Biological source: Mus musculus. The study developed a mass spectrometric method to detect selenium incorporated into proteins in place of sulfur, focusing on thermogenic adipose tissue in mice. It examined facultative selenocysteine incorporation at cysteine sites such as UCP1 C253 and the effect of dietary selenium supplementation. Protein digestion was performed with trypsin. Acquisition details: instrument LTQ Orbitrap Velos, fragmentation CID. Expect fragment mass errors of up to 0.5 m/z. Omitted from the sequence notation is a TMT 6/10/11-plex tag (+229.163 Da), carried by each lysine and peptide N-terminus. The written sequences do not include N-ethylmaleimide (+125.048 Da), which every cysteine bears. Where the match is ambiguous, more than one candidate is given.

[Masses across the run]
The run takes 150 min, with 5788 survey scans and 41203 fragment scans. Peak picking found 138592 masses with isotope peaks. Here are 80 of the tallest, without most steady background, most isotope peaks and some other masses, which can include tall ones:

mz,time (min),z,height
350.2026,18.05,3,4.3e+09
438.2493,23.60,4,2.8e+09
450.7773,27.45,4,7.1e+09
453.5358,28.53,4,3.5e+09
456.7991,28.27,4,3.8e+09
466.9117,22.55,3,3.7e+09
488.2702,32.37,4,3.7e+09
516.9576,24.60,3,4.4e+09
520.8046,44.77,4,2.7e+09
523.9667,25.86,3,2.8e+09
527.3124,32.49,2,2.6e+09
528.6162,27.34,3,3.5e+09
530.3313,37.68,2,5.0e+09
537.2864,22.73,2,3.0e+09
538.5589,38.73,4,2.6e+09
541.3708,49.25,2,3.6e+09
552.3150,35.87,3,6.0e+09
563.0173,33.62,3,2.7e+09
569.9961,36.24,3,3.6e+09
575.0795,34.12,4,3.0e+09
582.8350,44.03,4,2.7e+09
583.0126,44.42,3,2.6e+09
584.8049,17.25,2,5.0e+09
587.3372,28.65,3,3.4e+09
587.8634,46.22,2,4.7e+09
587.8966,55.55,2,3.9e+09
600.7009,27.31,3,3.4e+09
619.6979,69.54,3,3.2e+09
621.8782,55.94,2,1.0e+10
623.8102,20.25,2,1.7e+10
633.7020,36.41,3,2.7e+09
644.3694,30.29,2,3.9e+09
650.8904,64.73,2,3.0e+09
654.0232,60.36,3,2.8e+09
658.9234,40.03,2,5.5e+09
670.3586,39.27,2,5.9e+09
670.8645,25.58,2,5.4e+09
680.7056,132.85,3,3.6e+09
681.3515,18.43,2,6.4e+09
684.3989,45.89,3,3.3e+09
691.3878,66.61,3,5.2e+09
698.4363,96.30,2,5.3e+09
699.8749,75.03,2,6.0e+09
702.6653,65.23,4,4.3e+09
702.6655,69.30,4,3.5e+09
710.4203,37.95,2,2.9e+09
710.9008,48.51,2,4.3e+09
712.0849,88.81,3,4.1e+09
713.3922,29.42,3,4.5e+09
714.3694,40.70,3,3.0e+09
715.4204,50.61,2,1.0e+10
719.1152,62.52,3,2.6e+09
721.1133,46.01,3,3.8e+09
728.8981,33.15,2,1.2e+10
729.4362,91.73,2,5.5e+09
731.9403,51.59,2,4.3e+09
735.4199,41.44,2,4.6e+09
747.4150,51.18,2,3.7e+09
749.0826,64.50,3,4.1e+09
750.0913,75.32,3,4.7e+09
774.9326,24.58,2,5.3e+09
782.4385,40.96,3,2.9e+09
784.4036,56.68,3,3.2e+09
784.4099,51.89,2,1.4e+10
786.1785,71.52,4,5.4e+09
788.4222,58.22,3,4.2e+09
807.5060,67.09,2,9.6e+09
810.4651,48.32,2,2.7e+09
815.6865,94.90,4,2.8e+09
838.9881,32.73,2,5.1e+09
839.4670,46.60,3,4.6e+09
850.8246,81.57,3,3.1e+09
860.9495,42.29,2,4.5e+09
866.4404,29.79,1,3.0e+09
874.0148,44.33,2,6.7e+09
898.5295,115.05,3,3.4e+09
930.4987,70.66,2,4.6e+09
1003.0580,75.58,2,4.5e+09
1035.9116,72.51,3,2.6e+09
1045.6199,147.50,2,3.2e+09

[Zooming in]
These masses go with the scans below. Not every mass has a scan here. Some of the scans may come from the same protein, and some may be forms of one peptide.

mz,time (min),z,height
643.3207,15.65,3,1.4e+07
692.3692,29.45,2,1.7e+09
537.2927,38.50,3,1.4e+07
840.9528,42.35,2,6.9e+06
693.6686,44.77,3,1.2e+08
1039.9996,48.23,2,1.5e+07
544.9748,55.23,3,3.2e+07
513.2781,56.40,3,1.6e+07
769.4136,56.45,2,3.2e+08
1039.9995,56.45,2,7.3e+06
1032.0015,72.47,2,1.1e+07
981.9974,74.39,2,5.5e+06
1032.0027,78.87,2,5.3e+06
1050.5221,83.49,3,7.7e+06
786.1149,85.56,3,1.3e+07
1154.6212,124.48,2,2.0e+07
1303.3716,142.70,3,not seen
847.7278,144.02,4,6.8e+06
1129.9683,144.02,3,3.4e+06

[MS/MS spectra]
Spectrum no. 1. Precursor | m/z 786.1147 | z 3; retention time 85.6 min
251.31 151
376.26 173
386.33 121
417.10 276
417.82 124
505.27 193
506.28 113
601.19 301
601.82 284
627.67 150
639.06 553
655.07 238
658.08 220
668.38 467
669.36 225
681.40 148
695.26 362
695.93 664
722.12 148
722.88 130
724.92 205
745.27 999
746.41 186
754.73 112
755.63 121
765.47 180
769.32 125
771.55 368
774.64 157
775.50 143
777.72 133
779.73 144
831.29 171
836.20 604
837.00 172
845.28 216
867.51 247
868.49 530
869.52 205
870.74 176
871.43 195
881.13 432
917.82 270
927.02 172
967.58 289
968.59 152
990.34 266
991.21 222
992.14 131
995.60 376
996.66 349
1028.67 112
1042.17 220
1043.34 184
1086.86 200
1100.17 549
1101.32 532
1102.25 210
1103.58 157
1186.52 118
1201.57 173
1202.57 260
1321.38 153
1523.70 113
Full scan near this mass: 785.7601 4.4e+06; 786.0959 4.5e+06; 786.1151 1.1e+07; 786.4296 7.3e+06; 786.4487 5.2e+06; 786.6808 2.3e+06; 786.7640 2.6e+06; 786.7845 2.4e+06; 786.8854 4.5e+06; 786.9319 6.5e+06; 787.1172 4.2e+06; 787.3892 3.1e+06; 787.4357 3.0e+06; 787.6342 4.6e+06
Ranked matches:
1. MKDWQEIVSLYEK (confidence 99%)
From: CDK5 regulatory subunit-associated protein 3 (Cdk5rap3, Q99LM2)
Labelled peaks:
m/z 745.27: b8^2
m/z 836.20: b10-18^2
m/z 639.06: b6^2
m/z 868.49: y5
m/z 668.38: y3
m/z 695.26: b7^2
m/z 967.58: y6
m/z 845.28: b10^2
m/z 869.52: y5 13C
m/z 505.27: y2
m/z 376.26: y1
m/z 968.59: y6 13C
m/z 1523.70: y10

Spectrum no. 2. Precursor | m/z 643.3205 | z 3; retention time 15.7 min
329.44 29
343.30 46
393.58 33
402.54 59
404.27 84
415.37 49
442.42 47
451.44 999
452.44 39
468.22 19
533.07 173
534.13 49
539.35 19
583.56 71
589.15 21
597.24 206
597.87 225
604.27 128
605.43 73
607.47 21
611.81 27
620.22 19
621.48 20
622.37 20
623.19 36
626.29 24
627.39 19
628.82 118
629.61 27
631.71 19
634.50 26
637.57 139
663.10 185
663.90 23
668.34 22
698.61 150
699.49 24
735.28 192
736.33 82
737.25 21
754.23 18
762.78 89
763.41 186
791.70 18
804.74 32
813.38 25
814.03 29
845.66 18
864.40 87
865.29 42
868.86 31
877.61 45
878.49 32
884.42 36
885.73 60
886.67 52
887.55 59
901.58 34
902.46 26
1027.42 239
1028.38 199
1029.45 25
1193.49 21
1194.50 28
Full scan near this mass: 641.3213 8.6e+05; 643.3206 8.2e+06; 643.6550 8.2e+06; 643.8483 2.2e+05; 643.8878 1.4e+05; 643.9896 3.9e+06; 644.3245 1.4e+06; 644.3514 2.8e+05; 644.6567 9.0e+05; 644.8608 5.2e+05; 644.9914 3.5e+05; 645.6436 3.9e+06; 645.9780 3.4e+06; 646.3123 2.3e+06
Ranked matches:
1. RVAETDYEMAETQR (confidence 99%)
From: a variant or close relative of Neurofibromin (Nf1, Q04690)
Labelled peaks:
m/z 451.44: b6^2
m/z 1027.42: y8
m/z 597.24: b8^2
m/z 1028.38: y8 13C
m/z 735.28: y6
m/z 663.10: b9^2
m/z 533.07: b7^2 or y4
m/z 698.61: b10^2
m/z 637.57: precursor-18^3
m/z 604.27: y5
m/z 762.78: b11^2 or y13-18^2
m/z 864.40: y7
m/z 404.27: y3
m/z 736.33: y6 13C
m/z 343.30: b4^2
m/z 877.61: b13^2
m/z 865.29: y7 13C
m/z 884.42: b6-17
m/z 901.58: b6
m/z 813.38: b12^2
m/z 668.34: b4-17
m/z 1193.49: b8
m/z 622.37: y10^2

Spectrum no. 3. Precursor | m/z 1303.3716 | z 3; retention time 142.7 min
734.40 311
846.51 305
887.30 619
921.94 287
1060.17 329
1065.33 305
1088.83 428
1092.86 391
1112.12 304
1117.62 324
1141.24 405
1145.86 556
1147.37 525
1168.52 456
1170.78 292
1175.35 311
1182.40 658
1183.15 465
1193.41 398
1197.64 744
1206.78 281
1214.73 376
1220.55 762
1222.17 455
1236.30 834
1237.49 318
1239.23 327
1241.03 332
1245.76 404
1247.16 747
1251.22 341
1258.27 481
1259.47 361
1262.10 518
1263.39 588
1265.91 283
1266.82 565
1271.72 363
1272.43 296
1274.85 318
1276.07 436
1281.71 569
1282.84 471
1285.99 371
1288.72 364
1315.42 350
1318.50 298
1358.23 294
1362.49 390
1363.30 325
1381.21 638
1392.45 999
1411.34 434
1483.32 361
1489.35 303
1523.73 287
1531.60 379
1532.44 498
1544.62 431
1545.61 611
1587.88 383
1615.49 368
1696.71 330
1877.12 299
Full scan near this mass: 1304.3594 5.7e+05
Ranked matches:
1. STVLSEPVLFLKPSTAYAPEGSPVLMPAYCR with an M+1 precursor (confidence 40%)
From: Oxaloacetate tautomerase FAHD1, mitochondrial (Fahd1, Q8R0F8), if the peptide is right
Labelled peaks:
m/z 1182.40: b18^2
m/z 887.30: b12^2
m/z 1544.62: y13
m/z 1587.88: b26^2
m/z 1531.60: y25^2
m/z 734.40: y5
m/z 1065.33: b16^2
m/z 846.51: b6
m/z 1318.50: y11
m/z 1358.23: b22-18^2

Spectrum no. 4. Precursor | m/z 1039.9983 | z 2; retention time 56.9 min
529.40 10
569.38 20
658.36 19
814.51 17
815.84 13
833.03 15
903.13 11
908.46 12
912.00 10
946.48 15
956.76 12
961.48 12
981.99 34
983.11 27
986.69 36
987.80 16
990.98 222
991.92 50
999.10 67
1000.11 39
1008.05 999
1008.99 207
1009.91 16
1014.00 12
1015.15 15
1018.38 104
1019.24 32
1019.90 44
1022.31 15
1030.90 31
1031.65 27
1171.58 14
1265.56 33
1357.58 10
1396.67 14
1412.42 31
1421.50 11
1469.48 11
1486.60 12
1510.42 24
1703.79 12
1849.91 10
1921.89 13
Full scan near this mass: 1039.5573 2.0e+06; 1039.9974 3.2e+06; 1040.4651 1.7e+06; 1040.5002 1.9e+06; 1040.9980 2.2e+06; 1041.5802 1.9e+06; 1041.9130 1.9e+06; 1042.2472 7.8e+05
Ranked matches:
1. AVEEYSCEFGSM(ox)K (confidence 85%)
From: Solute carrier family 25 member 3 (Slc25a3, Q8VEM8)
Labelled peaks:
m/z 1265.56: b8
m/z 1030.90: precursor-18^2
m/z 1412.42: b9
m/z 908.46: b6

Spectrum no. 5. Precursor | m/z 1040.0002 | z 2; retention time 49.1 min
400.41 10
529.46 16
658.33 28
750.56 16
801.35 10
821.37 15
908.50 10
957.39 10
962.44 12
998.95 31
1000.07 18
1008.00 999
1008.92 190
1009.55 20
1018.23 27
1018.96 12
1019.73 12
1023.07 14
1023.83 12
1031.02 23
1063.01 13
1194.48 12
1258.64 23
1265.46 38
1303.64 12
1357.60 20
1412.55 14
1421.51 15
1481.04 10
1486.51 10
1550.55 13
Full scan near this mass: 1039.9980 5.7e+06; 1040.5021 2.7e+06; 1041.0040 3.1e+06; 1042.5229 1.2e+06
Ranked matches:
1. AVEEYSCEFGSM(ox)K (confidence 90%)
From: Solute carrier family 25 member 3 (Slc25a3, Q8VEM8)
Labelled peaks:
m/z 1265.46: b8
m/z 658.33: b4
m/z 1031.02: precursor-18^2
m/z 1258.64: y8
m/z 821.37: b5
m/z 1412.55: b9

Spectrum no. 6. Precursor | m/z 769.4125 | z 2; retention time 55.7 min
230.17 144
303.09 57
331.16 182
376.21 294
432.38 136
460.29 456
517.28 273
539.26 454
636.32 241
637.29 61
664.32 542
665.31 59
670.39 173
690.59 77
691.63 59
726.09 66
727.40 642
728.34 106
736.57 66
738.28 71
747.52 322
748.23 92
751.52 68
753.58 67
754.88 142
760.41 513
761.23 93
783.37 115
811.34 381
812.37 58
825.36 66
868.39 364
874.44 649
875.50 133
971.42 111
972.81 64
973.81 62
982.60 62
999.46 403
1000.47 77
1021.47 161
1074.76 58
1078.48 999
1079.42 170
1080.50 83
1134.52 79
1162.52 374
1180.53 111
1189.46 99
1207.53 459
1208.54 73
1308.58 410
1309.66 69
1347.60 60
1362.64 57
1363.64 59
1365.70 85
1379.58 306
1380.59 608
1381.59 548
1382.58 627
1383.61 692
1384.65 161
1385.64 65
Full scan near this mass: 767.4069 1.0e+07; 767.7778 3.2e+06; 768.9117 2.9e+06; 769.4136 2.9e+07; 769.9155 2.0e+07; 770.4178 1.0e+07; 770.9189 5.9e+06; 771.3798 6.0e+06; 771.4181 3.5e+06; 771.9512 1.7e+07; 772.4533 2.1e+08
Ranked matches:
1. TEGFFGMYK (confidence 99%)
From: Solute carrier family 25 member 35 (Slc25a35, Q5SWT3)
Labelled peaks:
m/z 1078.48: y7
m/z 874.44: y5
m/z 727.40: y4
m/z 664.32: b4
m/z 760.41: precursor-18^2
m/z 1207.53: y8
m/z 460.29: b2
m/z 539.26: y2
m/z 999.46: b7
m/z 811.34: b5
m/z 1162.52: b8
m/z 868.39: b6
m/z 376.21: y1
m/z 517.28: b3
m/z 636.32: a4
m/z 331.16: b1
m/z 670.39: y3
m/z 1079.42: y7 13C
m/z 1021.47: y6
m/z 432.38: a2
m/z 875.50: y5 13C
m/z 783.37: a5
m/z 971.42: a7
m/z 728.34: y4 13C
m/z 1189.46: y8-18
m/z 1134.52: a8
m/z 1000.47: b7 13C
m/z 1208.54: y8 13C
m/z 665.31: b4 13C
m/z 812.37: b5 13C
m/z 303.09: a1

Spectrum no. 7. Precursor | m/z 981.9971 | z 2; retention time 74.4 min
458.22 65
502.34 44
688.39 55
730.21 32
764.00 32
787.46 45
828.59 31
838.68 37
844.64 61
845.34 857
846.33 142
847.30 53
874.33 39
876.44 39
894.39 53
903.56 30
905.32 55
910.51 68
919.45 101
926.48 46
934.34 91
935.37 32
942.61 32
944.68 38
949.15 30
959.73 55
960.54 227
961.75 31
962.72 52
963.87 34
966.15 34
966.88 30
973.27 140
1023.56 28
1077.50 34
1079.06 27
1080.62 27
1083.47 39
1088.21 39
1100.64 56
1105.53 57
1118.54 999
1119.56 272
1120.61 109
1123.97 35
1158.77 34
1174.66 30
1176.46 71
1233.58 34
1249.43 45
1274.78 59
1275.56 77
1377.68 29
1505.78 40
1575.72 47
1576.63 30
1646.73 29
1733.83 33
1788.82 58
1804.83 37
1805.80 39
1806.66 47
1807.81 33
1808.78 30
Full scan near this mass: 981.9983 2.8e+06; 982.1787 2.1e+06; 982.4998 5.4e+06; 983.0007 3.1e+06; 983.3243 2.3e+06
Ranked matches:
1. SANCDPYAVTEAIVR (confidence 99%)
From: Glutamine synthetase (Glul, P15105)
Labelled peaks:
m/z 1118.54: y10
m/z 845.34: b5
m/z 1119.56: y10 13C
m/z 846.33: b5 13C
m/z 973.27: precursor-18^2
m/z 1275.56: b9
m/z 1176.46: b8
m/z 458.22: y4
m/z 1788.82: b14
m/z 1105.53: b7
m/z 1100.64: y10-18
m/z 688.39: y6
m/z 1575.72: y13
m/z 787.46: y7
m/z 502.34: b3
m/z 1505.78: b11
m/z 1233.58: y11
m/z 1077.50: a7
m/z 730.21: b4
m/z 1646.73: y14

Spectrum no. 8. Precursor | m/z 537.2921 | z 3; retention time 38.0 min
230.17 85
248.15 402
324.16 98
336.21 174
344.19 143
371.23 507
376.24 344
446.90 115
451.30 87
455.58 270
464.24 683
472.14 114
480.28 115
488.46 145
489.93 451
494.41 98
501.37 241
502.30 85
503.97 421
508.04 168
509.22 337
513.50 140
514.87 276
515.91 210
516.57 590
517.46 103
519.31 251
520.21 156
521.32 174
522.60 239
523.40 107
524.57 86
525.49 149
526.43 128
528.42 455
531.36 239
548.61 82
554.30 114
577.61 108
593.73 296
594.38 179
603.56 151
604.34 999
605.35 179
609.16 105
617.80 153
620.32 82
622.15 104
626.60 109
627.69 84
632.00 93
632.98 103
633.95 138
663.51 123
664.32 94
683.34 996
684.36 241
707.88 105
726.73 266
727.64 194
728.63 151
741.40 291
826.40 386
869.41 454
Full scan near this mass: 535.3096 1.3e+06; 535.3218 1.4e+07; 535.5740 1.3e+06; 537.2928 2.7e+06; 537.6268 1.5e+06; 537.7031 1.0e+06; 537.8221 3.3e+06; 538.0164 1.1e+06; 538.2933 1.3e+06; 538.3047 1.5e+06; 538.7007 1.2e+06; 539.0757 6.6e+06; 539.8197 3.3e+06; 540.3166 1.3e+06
Ranked matches:
1. NPLEWHCK (confidence 99%)
From: Neurofibromin (Nf1, Q04690)
Labelled peaks:
m/z 604.34: y2
m/z 683.34: b4
m/z 464.24: y4^2
m/z 371.23: y3^2
m/z 869.41: b5
m/z 503.97: b6^2
m/z 376.24: y1
m/z 741.40: y3
m/z 684.36: b4 13C
m/z 605.35: y2 13C
m/z 617.80: b7^2
m/z 344.19: b1
m/z 633.95: y7^2
m/z 554.30: b3

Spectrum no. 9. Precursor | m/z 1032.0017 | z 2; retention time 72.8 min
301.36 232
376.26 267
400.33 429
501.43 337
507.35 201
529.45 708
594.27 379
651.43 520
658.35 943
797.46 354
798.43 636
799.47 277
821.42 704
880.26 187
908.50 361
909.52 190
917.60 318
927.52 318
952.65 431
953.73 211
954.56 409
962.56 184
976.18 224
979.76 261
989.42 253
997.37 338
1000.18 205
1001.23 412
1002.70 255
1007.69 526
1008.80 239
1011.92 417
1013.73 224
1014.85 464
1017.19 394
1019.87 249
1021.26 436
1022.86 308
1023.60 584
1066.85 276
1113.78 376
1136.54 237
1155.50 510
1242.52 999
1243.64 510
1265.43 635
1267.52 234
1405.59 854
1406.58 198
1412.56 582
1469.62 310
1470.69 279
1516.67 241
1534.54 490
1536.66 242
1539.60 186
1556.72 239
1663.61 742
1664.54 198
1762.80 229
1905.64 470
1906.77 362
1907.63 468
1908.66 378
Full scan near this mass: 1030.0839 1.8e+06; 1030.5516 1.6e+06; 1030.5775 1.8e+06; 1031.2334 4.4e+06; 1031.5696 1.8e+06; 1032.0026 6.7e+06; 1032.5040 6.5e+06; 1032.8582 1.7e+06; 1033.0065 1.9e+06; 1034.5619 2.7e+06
Relative to scan 4, this peptide measures about 15.99 Da lighter. The peaks in common include that scan's b6, b8 and b9.
Ranked matches:
1. AVEEYSCEFGSMK (confidence 99%)
From: Solute carrier family 25 member 3 (Slc25a3, Q8VEM8)
Labelled peaks:
m/z 1242.52: y8
m/z 658.35: b4
m/z 1405.59: y9
m/z 1663.61: y11
m/z 821.42: b5
m/z 798.43: y5
m/z 1265.43: b8
m/z 1412.56: b9
m/z 651.43: y4
m/z 1155.50: y7
m/z 1243.64: y8 13C
m/z 1534.54: y10
m/z 400.33: b2
m/z 594.27: y3
m/z 908.50: b6
m/z 501.43: a3
m/z 927.52: y6
m/z 1469.62: b10
m/z 1022.86: precursor-18^2
m/z 1470.69: b10 13C
m/z 799.47: y5 13C
m/z 376.26: y1
m/z 1516.67: y10-18
m/z 1556.72: b11
m/z 1136.54: b7
m/z 301.36: b1
m/z 1762.80: y12
m/z 507.35: y2
m/z 1406.58: y9 13C
m/z 1664.54: y11 13C
m/z 909.52: b6 13C
m/z 1539.60: b11-17

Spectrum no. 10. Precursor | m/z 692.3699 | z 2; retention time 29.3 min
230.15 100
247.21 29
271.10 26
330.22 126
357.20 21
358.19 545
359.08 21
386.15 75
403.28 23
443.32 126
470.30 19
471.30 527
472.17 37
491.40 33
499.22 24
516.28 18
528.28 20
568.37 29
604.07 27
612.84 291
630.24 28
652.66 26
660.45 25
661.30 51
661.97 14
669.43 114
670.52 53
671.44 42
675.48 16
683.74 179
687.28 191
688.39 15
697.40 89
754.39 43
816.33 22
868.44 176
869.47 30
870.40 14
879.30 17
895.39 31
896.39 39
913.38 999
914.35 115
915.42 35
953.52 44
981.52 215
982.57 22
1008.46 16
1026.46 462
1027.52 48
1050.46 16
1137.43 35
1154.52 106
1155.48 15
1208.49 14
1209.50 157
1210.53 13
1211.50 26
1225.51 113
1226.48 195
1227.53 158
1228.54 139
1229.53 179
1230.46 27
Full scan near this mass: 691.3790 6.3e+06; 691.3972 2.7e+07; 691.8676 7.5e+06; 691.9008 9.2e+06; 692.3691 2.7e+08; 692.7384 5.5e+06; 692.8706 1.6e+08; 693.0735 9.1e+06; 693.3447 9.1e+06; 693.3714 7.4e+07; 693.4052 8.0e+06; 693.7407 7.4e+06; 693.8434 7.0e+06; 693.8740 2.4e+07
Ranked matches:
1. QLPEGNICR (confidence 99%)
From: Serine hydrolase BPHL (Bphl, Q8R164)
Labelled peaks:
m/z 913.38: y7
m/z 358.19: b1
m/z 471.30: b2
m/z 1026.46: y8
m/z 981.52: b7
m/z 687.28: y5
m/z 868.44: b6
m/z 1209.50: b8
m/z 330.22: a1
m/z 443.32: a2
m/z 914.35: y7 13C
m/z 697.40: b4
m/z 386.15: y2-17
m/z 1027.52: y8 13C
m/z 953.52: a7
m/z 754.39: b5
m/z 896.39: y7-17
m/z 472.17: b2 13C
m/z 895.39: y7-18
m/z 869.47: b6 13C
m/z 568.37: b3
m/z 630.24: y4
m/z 499.22: y3-17
m/z 403.28: y2
m/z 816.33: y6
m/z 982.57: b7 13C
m/z 359.08: b1 13C
m/z 516.28: y3
m/z 1008.46: y8-18
m/z 688.39: y5 13C
m/z 1210.53: b8 13C

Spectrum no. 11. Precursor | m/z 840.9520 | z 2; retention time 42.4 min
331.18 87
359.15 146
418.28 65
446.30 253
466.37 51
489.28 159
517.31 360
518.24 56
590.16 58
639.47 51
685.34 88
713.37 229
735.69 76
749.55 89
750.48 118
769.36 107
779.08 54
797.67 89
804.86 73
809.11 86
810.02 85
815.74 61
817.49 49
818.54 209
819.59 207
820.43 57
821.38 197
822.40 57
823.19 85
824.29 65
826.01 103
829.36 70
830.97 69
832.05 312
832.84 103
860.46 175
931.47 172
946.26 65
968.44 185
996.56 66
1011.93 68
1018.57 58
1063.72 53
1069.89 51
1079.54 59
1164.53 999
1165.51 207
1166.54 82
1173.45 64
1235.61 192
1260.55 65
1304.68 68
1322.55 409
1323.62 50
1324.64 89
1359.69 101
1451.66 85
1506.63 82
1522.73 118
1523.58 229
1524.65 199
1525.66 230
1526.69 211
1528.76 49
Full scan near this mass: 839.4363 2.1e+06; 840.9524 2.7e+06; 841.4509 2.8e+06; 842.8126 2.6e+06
Ranked matches:
1. ESAPVFASNQVFR (confidence 99%)
From: Nuclear protein MDM1 (Mdm1, Q9D067)
Labelled peaks:
m/z 1164.53: y10
m/z 1322.55: y12
m/z 517.31: b3
m/z 832.05: precursor-18^2
m/z 446.30: b2
m/z 713.37: b5
m/z 1165.51: y10 13C
m/z 821.38: y7
m/z 1235.61: y11
m/z 968.44: y8
m/z 860.46: b6
m/z 931.47: b7
m/z 489.28: a3
m/z 359.15: b1
m/z 750.48: y6
m/z 1359.69: b11
m/z 685.34: a5
m/z 331.18: a1
m/z 1506.63: b12
m/z 1304.68: y12-18
m/z 1260.55: b10
m/z 418.28: a2
m/z 1018.57: b8
m/z 822.40: y7 13C
m/z 518.24: b3 13C
m/z 1323.62: y12 13C

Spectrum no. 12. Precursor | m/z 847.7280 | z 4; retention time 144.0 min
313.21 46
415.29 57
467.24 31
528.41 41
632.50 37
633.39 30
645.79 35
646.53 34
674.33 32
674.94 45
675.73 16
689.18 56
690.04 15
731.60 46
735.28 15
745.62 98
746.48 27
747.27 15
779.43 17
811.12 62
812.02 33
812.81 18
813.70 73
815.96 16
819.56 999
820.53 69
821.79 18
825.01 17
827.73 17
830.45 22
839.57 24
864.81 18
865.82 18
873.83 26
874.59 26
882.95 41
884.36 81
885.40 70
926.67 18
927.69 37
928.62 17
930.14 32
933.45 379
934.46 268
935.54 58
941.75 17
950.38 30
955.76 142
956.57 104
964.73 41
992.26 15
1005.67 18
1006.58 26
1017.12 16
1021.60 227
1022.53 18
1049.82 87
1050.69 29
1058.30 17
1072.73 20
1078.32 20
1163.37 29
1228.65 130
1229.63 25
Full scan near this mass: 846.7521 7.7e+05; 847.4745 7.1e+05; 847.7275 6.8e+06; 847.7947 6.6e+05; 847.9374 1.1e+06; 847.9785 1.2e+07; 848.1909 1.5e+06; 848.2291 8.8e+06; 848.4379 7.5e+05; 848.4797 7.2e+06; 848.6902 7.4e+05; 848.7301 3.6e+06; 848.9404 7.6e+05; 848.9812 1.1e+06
Ranked matches:
1. SPLGGPDPAELLLMGSYLGKPGPPEPALR (confidence 90%)
From: Nuclear envelope pore membrane protein POM 121 (Pom121, Q8K3Z9)
Labelled peaks:
m/z 819.56: y8-17 or b20^3
m/z 933.45: y9
m/z 934.46: y9 13C
m/z 1021.60: b9
m/z 955.76: b17-18^2
m/z 1228.65: b20^2
m/z 745.62: b13^2
m/z 1049.82: b19^2
m/z 884.36: y15^2 or y23^3
m/z 811.12: b14^2
m/z 882.95: b16^2
m/z 964.73: b17^2
m/z 1006.58: y17^2
m/z 839.57: b15^2
m/z 1022.53: b9 13C

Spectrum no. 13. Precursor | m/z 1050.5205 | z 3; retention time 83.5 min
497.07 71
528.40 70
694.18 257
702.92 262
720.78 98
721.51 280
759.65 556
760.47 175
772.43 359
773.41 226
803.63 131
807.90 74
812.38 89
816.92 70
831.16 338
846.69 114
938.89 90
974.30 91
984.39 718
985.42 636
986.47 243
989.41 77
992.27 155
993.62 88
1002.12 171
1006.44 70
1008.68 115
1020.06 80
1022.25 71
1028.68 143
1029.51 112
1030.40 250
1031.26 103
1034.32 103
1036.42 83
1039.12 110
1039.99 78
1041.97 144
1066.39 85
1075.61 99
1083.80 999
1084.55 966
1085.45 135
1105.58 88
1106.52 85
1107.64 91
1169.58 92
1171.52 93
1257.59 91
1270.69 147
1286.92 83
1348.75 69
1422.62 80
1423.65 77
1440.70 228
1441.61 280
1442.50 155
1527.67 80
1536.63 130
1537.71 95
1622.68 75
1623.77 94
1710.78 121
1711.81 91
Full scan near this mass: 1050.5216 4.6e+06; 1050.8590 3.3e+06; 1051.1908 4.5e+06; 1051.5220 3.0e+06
Ranked matches:
1. SSMSEQILDTTLSSPSSNAPDPCAK (confidence 90%)
From: Nuclear envelope pore membrane protein POM 121 (Pom121, Q8K3Z9)
Labelled peaks:
m/z 1083.80: b19^2
m/z 984.39: y6
m/z 759.65: b12-18^2
m/z 772.43: y4
m/z 1440.70: y11
m/z 773.41: y4 13C
m/z 992.27: b7
m/z 1710.78: y14-17
m/z 1039.12: b18-18^2
m/z 720.78: y11^2
m/z 1623.77: b13 13C
m/z 1169.58: y8
m/z 1711.81: y14-17 13C
m/z 812.38: b13^2
m/z 1105.58: b8
m/z 1422.62: b11
m/z 1527.67: y12
m/z 1622.68: b13
m/z 807.90: y13^2
m/z 528.40: y7^2

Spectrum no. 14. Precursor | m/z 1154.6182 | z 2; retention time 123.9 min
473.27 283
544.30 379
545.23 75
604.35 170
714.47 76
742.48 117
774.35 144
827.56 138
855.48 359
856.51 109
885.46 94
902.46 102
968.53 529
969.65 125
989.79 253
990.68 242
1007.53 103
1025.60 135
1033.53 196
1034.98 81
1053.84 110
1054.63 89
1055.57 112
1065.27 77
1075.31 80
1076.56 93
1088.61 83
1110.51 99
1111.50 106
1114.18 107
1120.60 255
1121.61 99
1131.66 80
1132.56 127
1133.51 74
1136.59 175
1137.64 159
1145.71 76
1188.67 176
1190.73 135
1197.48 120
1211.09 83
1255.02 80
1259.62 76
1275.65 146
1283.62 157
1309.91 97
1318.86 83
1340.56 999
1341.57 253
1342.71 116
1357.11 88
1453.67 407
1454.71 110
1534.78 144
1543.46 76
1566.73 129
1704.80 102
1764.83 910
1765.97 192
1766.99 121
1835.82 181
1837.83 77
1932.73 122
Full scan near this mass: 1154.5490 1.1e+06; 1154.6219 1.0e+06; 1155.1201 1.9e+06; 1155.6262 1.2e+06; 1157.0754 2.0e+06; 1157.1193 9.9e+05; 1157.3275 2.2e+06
Ranked matches:
1. GWAPTLIGYSMQGLCK (confidence 99%)
From: Solute carrier family 25 member 3 (Slc25a3, Q8VEM8)
Labelled peaks:
m/z 1340.56: y9
m/z 1764.83: y13
m/z 968.53: b7
m/z 1453.67: y10
m/z 544.30: b3
m/z 855.48: b6
m/z 473.27: b2
m/z 1120.60: y7
m/z 1341.57: y9 13C
m/z 1033.53: y6
m/z 1765.97: y13 13C
m/z 1835.82: y14
m/z 1188.67: b9
m/z 604.35: y2
m/z 1283.62: y8
m/z 1275.65: b10
m/z 774.35: y4
m/z 1534.78: b12
m/z 827.56: a6
m/z 1025.60: b8
m/z 1566.73: y11
m/z 969.65: b7 13C
m/z 742.48: b5
m/z 1454.71: y10 13C
m/z 856.51: b6 13C
m/z 1007.53: b8-18
m/z 902.46: y5
m/z 1704.80: b14
m/z 1121.61: y7 13C
m/z 885.46: y5-17
m/z 1145.71: precursor-18^2
m/z 714.47: a5
m/z 545.23: b3 13C

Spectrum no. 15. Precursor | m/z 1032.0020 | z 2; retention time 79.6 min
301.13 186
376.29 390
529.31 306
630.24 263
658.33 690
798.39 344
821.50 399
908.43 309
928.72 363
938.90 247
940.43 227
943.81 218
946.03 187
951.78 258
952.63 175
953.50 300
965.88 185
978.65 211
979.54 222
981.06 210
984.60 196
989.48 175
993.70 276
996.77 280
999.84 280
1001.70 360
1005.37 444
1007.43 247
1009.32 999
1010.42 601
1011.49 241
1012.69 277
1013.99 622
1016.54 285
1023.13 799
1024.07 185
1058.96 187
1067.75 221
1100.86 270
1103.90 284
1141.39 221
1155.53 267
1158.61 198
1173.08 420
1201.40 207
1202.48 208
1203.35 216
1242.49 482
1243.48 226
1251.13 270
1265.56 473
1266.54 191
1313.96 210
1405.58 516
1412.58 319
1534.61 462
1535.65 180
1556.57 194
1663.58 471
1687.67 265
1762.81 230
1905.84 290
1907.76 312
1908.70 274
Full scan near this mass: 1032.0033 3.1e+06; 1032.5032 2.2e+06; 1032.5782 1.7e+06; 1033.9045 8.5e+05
Same precursor as scan 9, but 7 min later. Shared peaks include that scan's y1, y5, y7, y8, y9, y10, y11 and y12.
Ranked matches:
1. AVEEYSCEFGSMK (confidence 99%)
From: Solute carrier family 25 member 3 (Slc25a3, Q8VEM8)
Labelled peaks:
m/z 1023.13: precursor-18^2
m/z 658.33: b4
m/z 1405.58: y9
m/z 1242.49: y8
m/z 1265.56: b8
m/z 1663.58: y11
m/z 1534.61: y10
m/z 821.50: b5
m/z 376.29: y1
m/z 798.39: y5
m/z 1412.58: b9
m/z 908.43: b6
m/z 529.31: b3
m/z 1155.53: y7
m/z 1687.67: b12
m/z 630.24: a4
m/z 1762.81: y12
m/z 1243.48: y8 13C
m/z 1556.57: b11
m/z 1266.54: b8 13C
m/z 301.13: b1
m/z 1535.65: y10 13C

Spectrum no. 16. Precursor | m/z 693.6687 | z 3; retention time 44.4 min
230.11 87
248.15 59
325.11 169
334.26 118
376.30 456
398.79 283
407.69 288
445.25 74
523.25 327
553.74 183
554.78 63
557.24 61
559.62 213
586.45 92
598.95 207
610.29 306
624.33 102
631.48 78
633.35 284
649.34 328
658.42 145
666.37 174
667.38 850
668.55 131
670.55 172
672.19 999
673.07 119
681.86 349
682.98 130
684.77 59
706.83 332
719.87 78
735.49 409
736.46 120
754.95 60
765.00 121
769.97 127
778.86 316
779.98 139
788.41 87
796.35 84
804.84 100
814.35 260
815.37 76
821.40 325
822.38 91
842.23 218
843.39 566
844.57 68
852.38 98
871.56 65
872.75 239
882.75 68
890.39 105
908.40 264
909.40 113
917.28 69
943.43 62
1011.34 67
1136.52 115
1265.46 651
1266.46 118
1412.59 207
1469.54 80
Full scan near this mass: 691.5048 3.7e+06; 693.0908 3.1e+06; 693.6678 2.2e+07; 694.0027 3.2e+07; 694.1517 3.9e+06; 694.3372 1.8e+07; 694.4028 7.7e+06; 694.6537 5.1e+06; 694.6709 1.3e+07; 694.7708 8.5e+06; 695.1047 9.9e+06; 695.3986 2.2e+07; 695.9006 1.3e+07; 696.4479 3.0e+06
The same neutral mass as scan 5, in a different charge state, but 5 min earlier. Recurring here: that scan's b4, b5, b8 and b9.
Ranked matches:
1. AVEEYSCEFGSM(ox)K (confidence 99%)
From: Solute carrier family 25 member 3 (Slc25a3, Q8VEM8)
Labelled peaks:
m/z 667.38: y4
m/z 1265.46: b8
m/z 843.39: b12-18^2
m/z 376.30: y1
m/z 735.49: b10^2
m/z 706.83: b9^2
m/z 649.34: y4-18
m/z 523.25: y2
m/z 821.40: b5
m/z 778.86: b11^2
m/z 610.29: y3
m/z 407.69: y5^2
m/z 633.35: b8^2
m/z 908.40: b6
m/z 814.35: y5
m/z 559.62: b7-18^2
m/z 1412.59: b9
m/z 658.42: b4
m/z 668.55: y4 13C
m/z 769.97: b11-18^2
m/z 334.26: y4^2
m/z 1266.46: b8 13C
m/z 1136.52: b7
m/z 909.40: b6 13C
m/z 890.39: b6-18 or y12^2
m/z 624.33: b8-18^2
m/z 852.38: b12^2
m/z 586.45: y7^2
m/z 822.38: b5 13C
m/z 796.35: y5-18
m/z 1469.54: b10
m/z 815.37: y5 13C
m/z 943.43: y6

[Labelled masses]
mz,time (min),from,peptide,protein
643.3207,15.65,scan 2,RVAETDYEMAETQR,a variant or close relative of Nf1
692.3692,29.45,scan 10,QLPEGNICR,Bphl
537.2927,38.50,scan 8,NPLEWHCK,Nf1
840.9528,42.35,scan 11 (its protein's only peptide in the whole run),ESAPVFASNQVFR,Mdm1 (rests on one peptide)
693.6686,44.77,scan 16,AVEEYSCEFGSM(ox)K,Slc25a3
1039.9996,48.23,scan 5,AVEEYSCEFGSM(ox)K,Slc25a3
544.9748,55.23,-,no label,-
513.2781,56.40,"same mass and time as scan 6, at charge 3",TEGFFGMYK,Slc25a35
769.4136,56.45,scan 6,TEGFFGMYK,Slc25a35
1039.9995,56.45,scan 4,AVEEYSCEFGSM(ox)K,Slc25a3
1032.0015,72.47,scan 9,AVEEYSCEFGSMK,Slc25a3
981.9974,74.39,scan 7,SANCDPYAVTEAIVR,Glul
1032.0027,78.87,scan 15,AVEEYSCEFGSMK,Slc25a3
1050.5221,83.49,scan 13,SSMSEQILDTTLSSPSSNAPDPCAK,Pom121
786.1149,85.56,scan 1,MKDWQEIVSLYEK,Cdk5rap3
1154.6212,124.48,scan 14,GWAPTLIGYSMQGLCK,Slc25a3
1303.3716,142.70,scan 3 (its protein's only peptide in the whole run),STVLSEPVLFLKPSTAYAPEGSPVLMPAYCR with an M+1 precursor (only a guess),"Fahd1, if the peptide is right (rests on one peptide)"
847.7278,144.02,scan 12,SPLGGPDPAELLLMGSYLGKPGPPEPALR,Pom121
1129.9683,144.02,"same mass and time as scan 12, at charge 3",SPLGGPDPAELLLMGSYLGKPGPPEPALR,Pom121

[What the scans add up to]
- Scans 2 and 8: 2 peptides of Neurofibromin (Nf1, Q04690) or of its close relatives.
- Scans 4, 5, 9, 14, 15 and 16: 2 peptides of Solute carrier family 25 member 3 (Slc25a3, Q8VEM8). These scans cover residues 46-58 and 117-132 of its 357 residues.
- Scans 12 and 13: 2 peptides of Nuclear envelope pore membrane protein POM 121 (Pom121, Q8K3Z9). These scans cover residues 116-144 and 260-284 of its 1200 residues.